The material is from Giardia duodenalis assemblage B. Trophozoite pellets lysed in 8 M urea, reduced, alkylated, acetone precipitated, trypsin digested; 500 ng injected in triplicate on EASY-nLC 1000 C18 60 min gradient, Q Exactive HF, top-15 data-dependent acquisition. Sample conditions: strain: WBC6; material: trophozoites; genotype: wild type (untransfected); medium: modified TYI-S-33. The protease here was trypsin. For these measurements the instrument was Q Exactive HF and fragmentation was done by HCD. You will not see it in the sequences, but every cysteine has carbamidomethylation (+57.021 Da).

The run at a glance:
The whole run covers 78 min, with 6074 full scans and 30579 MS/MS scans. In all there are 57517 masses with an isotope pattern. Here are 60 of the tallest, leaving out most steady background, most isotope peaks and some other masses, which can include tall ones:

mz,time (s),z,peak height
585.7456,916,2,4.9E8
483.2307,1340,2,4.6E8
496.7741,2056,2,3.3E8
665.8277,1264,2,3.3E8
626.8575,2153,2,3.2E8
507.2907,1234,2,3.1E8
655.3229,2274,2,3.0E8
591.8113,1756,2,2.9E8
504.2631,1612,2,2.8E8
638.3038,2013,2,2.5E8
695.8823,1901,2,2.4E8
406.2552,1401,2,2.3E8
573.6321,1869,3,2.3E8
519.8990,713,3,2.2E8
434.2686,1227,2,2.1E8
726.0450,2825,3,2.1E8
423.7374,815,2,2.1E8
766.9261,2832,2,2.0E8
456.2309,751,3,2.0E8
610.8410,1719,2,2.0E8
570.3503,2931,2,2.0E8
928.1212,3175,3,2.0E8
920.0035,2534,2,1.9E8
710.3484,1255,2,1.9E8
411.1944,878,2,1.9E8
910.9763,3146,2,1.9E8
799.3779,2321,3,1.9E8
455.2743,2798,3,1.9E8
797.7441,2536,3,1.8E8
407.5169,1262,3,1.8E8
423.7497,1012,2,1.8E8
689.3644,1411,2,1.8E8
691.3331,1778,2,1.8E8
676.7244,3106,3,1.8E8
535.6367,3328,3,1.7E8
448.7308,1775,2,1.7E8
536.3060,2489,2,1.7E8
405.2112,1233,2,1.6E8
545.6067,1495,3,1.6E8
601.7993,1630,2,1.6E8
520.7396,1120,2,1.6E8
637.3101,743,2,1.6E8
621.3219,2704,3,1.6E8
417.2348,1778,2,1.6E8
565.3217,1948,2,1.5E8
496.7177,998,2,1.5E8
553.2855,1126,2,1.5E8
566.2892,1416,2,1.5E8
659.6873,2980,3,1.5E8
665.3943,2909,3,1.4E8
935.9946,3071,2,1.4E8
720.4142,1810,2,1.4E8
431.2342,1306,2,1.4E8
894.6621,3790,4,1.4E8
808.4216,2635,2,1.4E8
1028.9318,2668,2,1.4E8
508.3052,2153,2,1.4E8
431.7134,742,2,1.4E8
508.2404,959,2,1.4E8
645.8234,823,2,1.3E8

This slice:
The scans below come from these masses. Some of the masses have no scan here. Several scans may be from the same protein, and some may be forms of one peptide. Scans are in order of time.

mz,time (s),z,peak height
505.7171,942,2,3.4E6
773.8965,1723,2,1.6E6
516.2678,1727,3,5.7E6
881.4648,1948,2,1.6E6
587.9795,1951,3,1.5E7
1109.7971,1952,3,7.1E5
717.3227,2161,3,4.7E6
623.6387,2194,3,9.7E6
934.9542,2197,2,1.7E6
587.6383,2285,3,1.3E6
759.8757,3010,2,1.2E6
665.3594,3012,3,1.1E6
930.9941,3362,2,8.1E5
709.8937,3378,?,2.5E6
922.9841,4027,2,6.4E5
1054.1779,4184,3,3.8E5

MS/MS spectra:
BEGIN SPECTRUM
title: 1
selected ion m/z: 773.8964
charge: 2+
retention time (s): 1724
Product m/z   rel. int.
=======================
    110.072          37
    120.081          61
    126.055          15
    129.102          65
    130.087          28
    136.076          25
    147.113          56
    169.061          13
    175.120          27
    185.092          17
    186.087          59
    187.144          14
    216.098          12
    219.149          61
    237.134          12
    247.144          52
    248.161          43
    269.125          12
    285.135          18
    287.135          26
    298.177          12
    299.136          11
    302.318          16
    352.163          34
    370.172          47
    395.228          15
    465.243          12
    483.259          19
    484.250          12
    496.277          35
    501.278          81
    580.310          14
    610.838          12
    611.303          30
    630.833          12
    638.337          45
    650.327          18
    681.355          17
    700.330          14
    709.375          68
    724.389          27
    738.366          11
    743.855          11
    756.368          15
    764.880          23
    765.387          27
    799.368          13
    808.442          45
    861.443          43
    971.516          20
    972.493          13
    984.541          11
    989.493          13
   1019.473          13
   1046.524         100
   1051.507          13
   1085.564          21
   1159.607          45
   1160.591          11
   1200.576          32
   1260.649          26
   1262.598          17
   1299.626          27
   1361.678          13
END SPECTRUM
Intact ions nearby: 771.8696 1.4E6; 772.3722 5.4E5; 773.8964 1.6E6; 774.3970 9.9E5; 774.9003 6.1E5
Hits:
- ANTTLGQHLDTFTK: 0.99
Matched peaks:
110.07  immonium H
120.08  immonium F
129.10  y1-H2O
130.09  y1-NH3
147.11  y1
169.06  b2-NH3
186.09  b2
216.10  NT internal
248.16  y2
269.13  b3-H2O
287.14  b3
370.17  b4-H2O
395.23  y3
483.26  b5-H2O
496.28  y4
580.31  y10(2+)
611.30  y5
630.83  y11(2+)
650.33  b12(2+)
681.36  y12(2+)
724.39  y6
738.37  y13(2+)
764.88  p-H2O(2+)
765.39  p-NH3(2+)
861.44  y7
972.49  y8-NH3
989.49  y8
1046.52  y9
1051.51  b10
1159.61  y10
1260.65  y11
1299.63  b12

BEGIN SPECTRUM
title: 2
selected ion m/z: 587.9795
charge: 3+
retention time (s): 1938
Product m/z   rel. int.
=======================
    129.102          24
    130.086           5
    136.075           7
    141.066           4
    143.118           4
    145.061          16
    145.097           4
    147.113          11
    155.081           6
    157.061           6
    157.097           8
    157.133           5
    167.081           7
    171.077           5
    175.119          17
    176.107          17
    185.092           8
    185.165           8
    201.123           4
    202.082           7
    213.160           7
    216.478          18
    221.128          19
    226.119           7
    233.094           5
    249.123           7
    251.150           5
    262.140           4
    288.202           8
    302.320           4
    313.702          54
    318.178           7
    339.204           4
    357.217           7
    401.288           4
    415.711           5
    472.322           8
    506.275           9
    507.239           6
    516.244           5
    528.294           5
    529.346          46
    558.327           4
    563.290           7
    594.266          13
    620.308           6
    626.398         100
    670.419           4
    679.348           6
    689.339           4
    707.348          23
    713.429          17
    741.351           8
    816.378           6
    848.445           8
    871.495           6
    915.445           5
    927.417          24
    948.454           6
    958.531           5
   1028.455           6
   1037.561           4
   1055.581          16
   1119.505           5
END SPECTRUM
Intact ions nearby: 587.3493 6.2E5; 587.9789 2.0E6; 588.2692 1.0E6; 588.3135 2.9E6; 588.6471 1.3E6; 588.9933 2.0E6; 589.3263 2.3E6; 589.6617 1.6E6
Hits:
- SGGPSAHLPSGTSPGAILR: 0.99
Matched peaks:
145.06  b2
155.08  GP internal
157.10  PS-CO internal
167.08  PS-H2O internal
175.12  y1
185.09  PS internal
202.08  b3
226.12  PGA internal
251.15  HL internal
288.20  y2
313.70  y6(2+)
339.20  PGAI internal
357.22  y7(2+)
401.29  y3
472.32  y4
506.28  PSAHL internal
516.24  b12-H2O(2+)
528.29  y11(2+)
529.35  y5
594.27  b7
626.40  y6
679.35  a8
689.34  b8-H2O
707.35  b8
713.43  y7
871.50  y9
948.45  b11
958.53  y10
1037.56  y11-H2O
1055.58  y11

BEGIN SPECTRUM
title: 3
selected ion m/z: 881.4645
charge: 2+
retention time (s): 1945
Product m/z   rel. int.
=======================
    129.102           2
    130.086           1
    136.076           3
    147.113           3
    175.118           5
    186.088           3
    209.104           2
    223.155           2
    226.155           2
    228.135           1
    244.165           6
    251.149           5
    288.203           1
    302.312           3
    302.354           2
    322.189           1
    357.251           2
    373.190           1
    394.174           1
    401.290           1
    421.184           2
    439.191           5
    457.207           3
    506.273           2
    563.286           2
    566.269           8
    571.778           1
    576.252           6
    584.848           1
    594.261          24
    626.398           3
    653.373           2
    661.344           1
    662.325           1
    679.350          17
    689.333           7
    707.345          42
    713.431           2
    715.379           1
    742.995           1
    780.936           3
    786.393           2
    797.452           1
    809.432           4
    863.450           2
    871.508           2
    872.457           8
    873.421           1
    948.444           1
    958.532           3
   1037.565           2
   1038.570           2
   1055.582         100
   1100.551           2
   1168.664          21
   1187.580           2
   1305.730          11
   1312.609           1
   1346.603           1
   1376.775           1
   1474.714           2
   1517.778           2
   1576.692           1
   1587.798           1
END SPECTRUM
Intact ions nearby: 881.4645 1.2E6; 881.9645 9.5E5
The same neutral mass as scan 2, in a different charge state and at about the same time. Recurring here: that scan's y1, y2, y3, y6, y7, y9, y10 and y11.
Hits:
- SGGPSAHLPSGTSPGAILR: 0.99
Matched peaks:
175.12  y1
209.10  AH internal
223.16  HL-CO internal
251.15  HL internal
288.20  y2
322.19  AHL internal
401.29  y3
439.19  b6-H2O
457.21  b6
506.27  PSAHL internal
566.27  a7
576.25  b7-H2O
584.85  y12(2+)
594.26  b7
626.40  y6
653.37  y13(2+)
679.35  a8
689.33  b8-H2O
707.35  b8
713.43  y7
780.94  y16(2+)
786.39  b9-H2O
797.45  y8-NH3
809.43  y17(2+)
871.51  y9
872.46  p-H2O(2+)
873.42  b10-H2O
948.44  b11
958.53  y10
1037.57  y11-H2O
1038.57  y11-NH3
1055.58  y11
1168.66  y12
1305.73  y13
1376.78  y14
1474.71  b17
1587.80  b18

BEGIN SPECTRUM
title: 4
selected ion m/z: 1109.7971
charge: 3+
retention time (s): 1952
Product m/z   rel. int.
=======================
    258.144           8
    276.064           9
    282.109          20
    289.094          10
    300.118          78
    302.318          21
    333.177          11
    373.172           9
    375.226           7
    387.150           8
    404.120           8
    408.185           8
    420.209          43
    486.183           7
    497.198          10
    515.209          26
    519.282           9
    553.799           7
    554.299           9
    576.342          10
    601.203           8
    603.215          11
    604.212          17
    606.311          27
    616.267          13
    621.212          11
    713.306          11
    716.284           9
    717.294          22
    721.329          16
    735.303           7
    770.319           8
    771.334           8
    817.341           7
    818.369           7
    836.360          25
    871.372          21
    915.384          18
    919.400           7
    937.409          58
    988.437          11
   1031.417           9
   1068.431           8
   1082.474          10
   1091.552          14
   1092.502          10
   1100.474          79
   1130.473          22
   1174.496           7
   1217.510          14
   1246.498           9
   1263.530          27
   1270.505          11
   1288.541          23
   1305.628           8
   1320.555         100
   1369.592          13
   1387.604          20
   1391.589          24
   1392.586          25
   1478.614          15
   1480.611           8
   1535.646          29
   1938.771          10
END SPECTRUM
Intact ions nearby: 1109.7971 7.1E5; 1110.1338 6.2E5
Hits:
- TNPSDPTGTCVSAVDCQGSAGYYTDDSVSDAK isolated at M+2: 0.99
Matched peaks:
258.14  VSA internal
276.06  DC internal
282.11  PSD-H2O internal
289.09  CQ internal
300.12  PSD internal
333.18  y3
373.17  SAVD internal
404.12  DCQ internal
420.21  y4
497.20  b5-H2O
515.21  b5
519.28  y5
606.31  y6
713.31  b7
721.33  y7
770.32  b8
836.36  y8
871.37  b9
919.40  y9-H2O
937.41  y9
1031.42  b10
1082.47  y10-H2O
1100.47  y10
1130.47  b11
1217.51  b12
1246.50  y11-NH3
1263.53  y11
1288.54  b13
1320.56  y12
1369.59  b14-H2O
1387.60  b14
1391.59  y13
1392.59  y13 M+1
1478.61  y14
1535.65  y15
1938.77  y18

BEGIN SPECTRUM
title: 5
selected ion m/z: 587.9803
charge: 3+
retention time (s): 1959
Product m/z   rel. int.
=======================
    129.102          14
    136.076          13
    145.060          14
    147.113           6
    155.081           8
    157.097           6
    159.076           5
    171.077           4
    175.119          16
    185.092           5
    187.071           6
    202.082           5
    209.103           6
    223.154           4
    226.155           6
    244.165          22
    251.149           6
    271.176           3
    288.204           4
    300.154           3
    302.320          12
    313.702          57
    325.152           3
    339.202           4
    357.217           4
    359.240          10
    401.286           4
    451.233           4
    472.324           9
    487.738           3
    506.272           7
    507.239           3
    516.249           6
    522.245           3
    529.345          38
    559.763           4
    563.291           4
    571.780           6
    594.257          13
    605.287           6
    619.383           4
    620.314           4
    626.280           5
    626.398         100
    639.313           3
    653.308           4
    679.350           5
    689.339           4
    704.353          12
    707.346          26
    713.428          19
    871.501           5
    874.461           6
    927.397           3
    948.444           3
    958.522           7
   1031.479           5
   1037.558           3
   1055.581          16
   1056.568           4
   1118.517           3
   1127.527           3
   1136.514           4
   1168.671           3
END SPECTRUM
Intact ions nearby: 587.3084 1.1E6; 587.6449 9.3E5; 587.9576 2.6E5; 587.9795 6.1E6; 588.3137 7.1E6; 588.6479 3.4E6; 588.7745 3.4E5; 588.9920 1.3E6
Same precursor as scan 2 and at about the same time. Shared peaks include scan 2's y5, y6, y6(2+), y7, y7(2+), y9, y10 and y11.
Hits:
- SGGPSAHLPSGTSPGAILR: 0.99
Matched peaks:
145.06  b2
155.08  GP internal
157.10  PS-CO internal
159.08  SA internal
175.12  y1
185.09  PS internal
202.08  b3
209.10  AH internal
223.15  HL-CO internal
251.15  HL internal
271.18  y2-NH3
288.20  y2
313.70  y6(2+)
339.20  PGAI internal
357.22  y7(2+)
401.29  y3
472.32  y4
506.27  PSAHL internal
516.25  b12-H2O(2+)
529.35  y5
559.76  b13-H2O(2+)
594.26  b7
626.40  y6
679.35  a8
689.34  b8-H2O
707.35  b8
713.43  y7
871.50  y9
948.44  b11
958.52  y10
1055.58  y11
1118.52  b13-H2O
1168.67  y12

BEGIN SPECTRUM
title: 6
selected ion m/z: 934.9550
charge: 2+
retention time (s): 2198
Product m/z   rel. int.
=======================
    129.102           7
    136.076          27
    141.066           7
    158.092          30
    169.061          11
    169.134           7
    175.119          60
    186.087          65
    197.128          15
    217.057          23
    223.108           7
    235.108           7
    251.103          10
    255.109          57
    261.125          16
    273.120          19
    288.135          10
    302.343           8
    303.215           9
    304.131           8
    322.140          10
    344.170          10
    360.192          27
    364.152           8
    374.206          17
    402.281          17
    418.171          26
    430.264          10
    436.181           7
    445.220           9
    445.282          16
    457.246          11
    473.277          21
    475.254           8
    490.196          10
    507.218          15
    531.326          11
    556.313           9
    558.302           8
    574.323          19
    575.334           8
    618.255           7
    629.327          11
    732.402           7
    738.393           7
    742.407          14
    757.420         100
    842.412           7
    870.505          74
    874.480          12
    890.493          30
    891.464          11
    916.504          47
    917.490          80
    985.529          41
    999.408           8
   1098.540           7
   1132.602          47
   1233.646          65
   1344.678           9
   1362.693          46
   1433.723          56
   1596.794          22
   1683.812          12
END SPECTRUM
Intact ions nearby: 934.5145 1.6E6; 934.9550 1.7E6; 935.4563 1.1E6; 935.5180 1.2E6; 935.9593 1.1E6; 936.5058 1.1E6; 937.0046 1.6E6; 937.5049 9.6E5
Hits:
- NASYAETFDLPEEVRK: 0.99
Matched peaks:
129.10  y1-H2O
136.08  immonium Y
158.09  a2
169.06  b2-NH3
186.09  b2
223.11  SY-CO internal
235.11  YA internal
251.10  SY internal
255.11  b3-H2O
273.12  b3
303.22  y2
304.13  ASY-H2O internal
322.14  ASY internal
364.15  YAE internal
402.28  y3
418.17  b4-H2O
436.18  b4
490.20  b5-NH3
507.22  b5
531.33  y4
618.26  b6-H2O
757.42  y6
842.41  y14(2+)
870.51  y7
985.53  y8
999.41  b9
1132.60  y9
1233.65  y10
1344.68  y11-H2O
1362.69  y11
1433.72  y12
1596.79  y13
1683.81  y14

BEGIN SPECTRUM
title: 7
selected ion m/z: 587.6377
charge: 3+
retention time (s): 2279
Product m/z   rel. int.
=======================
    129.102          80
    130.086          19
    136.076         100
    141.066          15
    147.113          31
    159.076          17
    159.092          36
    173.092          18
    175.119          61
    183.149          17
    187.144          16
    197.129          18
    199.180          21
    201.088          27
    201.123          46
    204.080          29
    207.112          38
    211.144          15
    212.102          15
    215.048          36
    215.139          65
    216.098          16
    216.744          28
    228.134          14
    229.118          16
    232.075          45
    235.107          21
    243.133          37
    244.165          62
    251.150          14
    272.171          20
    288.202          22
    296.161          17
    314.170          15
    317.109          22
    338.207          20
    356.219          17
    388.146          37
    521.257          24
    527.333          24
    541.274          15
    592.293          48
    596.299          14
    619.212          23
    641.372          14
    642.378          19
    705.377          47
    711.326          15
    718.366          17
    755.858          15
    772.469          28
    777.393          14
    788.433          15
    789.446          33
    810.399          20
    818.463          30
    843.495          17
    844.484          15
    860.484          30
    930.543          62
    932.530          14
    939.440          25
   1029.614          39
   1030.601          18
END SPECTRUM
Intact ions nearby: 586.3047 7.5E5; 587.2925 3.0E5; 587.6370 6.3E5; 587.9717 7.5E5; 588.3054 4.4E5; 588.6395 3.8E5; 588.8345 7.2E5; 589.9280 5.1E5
Hits:
- ACASNDIVSAWTLKPK: 0.99
Matched peaks:
129.10  y1-H2O
130.09  y1-NH3
147.11  y1
159.09  immonium W
204.08  a2
232.08  b2
244.17  y2
317.11  SND internal
388.15  ASND internal
619.21  b6
772.47  y6
930.54  y8
1029.61  y9
Probably co-isolated: EILLLATGESK/2 at m/z 587.34, with b2 243.13, b3 356.22, y5 521.26, y6 592.29, y7 705.38, y8 818.46

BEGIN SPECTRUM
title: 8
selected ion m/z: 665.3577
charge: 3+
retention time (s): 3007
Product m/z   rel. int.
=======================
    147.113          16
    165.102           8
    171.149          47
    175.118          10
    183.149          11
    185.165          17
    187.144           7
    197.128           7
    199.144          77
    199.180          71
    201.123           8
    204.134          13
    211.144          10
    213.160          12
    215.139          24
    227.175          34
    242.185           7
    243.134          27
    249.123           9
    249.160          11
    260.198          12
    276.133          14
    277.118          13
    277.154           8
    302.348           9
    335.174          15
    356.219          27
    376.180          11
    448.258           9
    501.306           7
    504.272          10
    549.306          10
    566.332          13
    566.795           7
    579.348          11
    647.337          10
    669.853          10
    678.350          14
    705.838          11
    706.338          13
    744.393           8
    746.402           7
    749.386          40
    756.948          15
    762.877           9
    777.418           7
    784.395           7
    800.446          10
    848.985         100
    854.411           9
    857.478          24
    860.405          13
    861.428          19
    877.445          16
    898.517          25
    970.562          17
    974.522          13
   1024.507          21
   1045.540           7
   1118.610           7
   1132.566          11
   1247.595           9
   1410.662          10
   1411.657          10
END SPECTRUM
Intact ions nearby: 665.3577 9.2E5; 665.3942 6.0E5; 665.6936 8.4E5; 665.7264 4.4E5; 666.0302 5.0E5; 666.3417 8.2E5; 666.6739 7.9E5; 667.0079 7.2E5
Hits:
- FELKEPIIFQAETIGMK: 0.99
From: Uncharacterized protein (QR46_1450, A0A132NWX3)
Matched peaks:
147.11  y1
249.12  a2
277.12  b2
335.17  y3
448.26  y4
549.31  y5
647.34  b5
678.35  y6
744.39  b6
749.39  y7
857.48  b7
877.45  y8
970.56  b8
1024.51  y9

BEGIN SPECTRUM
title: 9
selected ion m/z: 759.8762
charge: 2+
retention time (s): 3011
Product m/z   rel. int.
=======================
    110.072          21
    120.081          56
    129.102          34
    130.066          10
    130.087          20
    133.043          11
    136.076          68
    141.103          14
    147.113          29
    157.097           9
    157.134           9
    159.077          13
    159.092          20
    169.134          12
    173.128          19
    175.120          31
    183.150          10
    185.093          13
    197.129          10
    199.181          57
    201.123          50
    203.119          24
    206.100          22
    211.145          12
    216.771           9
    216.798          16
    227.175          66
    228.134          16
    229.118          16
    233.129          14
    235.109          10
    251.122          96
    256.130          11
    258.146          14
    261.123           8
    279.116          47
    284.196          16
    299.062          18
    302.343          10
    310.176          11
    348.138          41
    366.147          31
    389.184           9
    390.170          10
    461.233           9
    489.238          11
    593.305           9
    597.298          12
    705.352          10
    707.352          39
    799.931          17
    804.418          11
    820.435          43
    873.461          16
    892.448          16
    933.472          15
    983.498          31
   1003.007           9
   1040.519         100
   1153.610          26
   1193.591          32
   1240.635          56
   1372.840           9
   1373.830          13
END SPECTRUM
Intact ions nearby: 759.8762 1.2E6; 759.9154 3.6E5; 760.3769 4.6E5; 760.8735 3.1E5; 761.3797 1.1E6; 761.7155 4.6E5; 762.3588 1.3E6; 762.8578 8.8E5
Hits:
- MFSLGYINSSLMR: 0.99
From: Uncharacterized protein (QR46_1450, A0A132NWX3)
Matched peaks:
120.08  immonium F
136.08  immonium Y
173.13  SL-CO internal
175.12  y1
201.12  SL internal
228.13  IN internal
235.11  FS internal
251.12  a2
258.15  SLG internal
279.12  b2
348.14  b3-H2O
366.15  b3
593.31  y5
707.35  y6
820.44  y7
983.50  y8
1040.52  y9
1153.61  y10
1240.64  y11

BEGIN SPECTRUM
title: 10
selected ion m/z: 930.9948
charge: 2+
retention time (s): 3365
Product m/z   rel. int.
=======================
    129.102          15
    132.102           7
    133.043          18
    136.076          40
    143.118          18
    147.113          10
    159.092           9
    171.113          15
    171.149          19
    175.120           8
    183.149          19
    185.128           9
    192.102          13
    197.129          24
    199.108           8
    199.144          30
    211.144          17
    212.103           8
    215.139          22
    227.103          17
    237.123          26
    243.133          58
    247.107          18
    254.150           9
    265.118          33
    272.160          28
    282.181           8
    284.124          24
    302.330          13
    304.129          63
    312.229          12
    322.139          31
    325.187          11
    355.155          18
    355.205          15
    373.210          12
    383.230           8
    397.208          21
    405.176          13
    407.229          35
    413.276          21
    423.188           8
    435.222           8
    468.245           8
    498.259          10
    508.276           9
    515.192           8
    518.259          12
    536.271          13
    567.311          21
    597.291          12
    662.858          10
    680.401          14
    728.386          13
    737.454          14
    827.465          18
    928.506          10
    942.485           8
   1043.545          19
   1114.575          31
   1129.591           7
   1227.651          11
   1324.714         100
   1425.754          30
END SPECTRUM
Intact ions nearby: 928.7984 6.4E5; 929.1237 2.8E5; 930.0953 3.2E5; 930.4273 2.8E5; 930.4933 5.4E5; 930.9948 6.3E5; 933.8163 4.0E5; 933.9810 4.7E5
Hits:
- YTGITPLATDFLGISYK isolated at M+1: 0.99
Matched peaks:
129.10  y1-H2O
136.08  immonium Y
143.12  GI-CO internal
147.11  y1
171.11  GI internal
183.15  PL-CO internal
185.13  LA internal
197.13  IT-H2O internal
199.11  TP internal
211.14  PL internal
215.14  IT internal
237.12  a2
247.11  b2-H2O
254.15  TGI-H2O internal
265.12  b2
272.16  TGI internal
282.18  PLA internal
304.13  b3-H2O
322.14  b3
373.21  TGIT internal
383.23  TPLA internal
397.21  y3
407.23  a4
435.22  b4
498.26  PLATD internal
508.28  a5
518.26  b5-H2O
536.27  b5
567.31  y5
662.86  y12(2+)
680.40  y6
728.39  b7-H2O
827.47  y7
942.49  y8
1043.55  y9
1114.58  y10
1227.65  y11
1324.71  y12
1425.75  y13

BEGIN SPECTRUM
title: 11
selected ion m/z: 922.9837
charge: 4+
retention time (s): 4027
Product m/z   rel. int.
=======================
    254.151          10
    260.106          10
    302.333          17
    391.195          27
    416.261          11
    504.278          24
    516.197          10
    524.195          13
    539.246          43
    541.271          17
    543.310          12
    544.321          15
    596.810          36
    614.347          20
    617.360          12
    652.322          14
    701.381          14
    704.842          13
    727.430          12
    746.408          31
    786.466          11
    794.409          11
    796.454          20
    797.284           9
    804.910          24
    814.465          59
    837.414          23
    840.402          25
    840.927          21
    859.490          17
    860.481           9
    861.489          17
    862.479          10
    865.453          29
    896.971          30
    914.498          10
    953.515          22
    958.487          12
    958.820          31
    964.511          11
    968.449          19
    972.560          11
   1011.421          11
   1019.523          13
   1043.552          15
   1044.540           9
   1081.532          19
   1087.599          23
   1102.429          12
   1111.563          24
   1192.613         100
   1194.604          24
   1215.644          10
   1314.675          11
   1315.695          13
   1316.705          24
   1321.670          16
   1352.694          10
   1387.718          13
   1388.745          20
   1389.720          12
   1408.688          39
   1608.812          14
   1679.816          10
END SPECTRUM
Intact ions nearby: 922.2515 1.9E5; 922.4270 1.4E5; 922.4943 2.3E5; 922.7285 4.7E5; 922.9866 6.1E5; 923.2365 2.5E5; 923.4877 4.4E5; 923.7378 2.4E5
Hits:
- SKDLVASIPPGTADIGQMLLASISEPMVAEFTNKR isolated at M+2: 0.90
Matched peaks:
260.11  QM internal
539.25  PPGTAD internal
543.31  b5
596.81  y10(2+)
614.35  b6
652.32  y11-H2O(2+)
701.38  b7
704.84  y12(2+)
786.47  a8
794.41  y6
796.45  b8-H2O
804.91  y14(2+)
814.47  b8
865.45  y7
896.97  y16(2+)
953.52  y17(2+)
958.49  y27(3+)
958.82  y27(3+) M+1
964.51  y8
1111.56  y20(2+)
1192.61  y10
1321.67  y11
1352.69  b14
1408.69  y12
1608.81  y14
1679.82  y15

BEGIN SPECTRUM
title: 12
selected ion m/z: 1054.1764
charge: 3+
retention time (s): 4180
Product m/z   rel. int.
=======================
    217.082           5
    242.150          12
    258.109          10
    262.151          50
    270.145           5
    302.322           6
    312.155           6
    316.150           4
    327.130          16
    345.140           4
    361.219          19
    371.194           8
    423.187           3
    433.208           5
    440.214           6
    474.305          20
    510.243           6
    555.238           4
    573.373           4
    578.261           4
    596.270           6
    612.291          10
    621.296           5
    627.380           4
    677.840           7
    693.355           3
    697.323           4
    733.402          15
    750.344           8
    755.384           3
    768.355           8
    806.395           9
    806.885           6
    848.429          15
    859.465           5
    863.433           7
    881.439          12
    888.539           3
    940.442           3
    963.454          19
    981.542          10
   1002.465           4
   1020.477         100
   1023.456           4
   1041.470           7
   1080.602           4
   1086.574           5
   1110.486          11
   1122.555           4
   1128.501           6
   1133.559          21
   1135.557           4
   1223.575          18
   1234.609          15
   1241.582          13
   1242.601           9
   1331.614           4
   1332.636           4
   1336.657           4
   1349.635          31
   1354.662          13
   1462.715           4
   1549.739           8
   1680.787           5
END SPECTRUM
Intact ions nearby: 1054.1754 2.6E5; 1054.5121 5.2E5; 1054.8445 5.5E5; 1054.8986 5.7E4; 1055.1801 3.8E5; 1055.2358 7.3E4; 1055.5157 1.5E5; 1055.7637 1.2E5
Hits:
- TPAYYTALCSIIQESIDTLGDDCVLVSR: 0.99
Matched peaks:
217.08  ES internal
242.15  a3
258.11  QE internal
262.15  y2
270.15  b3
316.15  SID internal
327.13  QES-H2O internal
345.14  QES internal
361.22  y3
371.19  IQE internal
433.21  b4
474.31  y4
573.37  y5
578.26  b5-H2O
596.27  b5
697.32  b6
733.40  y6
750.34  b7-H2O
768.36  b7
848.43  y7
863.43  b8-H2O
881.44  b8
963.45  y8
1002.47  y9-H2O
1020.48  y9
1023.46  b9-H2O
1041.47  b9
1110.49  b10-H2O
1128.50  b10
1133.56  y10
1223.58  b11-H2O
1234.61  y11
1241.58  b11
1331.61  y12-H2O
1336.66  b12-H2O
1349.64  y12
1354.66  b12
1462.72  y13
1549.74  y14
1680.79  b15-H2O

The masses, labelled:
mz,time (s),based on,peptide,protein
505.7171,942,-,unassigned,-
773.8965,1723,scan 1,ANTTLGQHLDTFTK,-
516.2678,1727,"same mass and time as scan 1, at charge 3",ANTTLGQHLDTFTK,-
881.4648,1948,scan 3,SGGPSAHLPSGTSPGAILR,-
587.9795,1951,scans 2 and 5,SGGPSAHLPSGTSPGAILR,-
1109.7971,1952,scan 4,TNPSDPTGTCVSAVDCQGSAGYYTDDSVSDAK isolated at M+2,-
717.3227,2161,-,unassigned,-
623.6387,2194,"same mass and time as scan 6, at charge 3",NASYAETFDLPEEVRK,-
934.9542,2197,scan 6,NASYAETFDLPEEVRK,-
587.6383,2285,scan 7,ACASNDIVSAWTLKPK,-
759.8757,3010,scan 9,MFSLGYINSSLMR,Uncharacterized protein (A0A132NWX3)
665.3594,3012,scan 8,FELKEPIIFQAETIGMK,Uncharacterized protein (A0A132NWX3)
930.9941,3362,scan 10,YTGITPLATDFLGISYK isolated at M+1,-
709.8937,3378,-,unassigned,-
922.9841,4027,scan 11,SKDLVASIPPGTADIGQMLLASISEPMVAEFTNKR isolated at M+2,-
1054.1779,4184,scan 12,TPAYYTALCSIIQESIDTLGDDCVLVSR,-

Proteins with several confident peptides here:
- Scans 8 and 9: 2 peptides of Uncharacterized protein (QR46_1450, A0A132NWX3). These scans cover residues 260-276 and 462-474 of its 969 residues.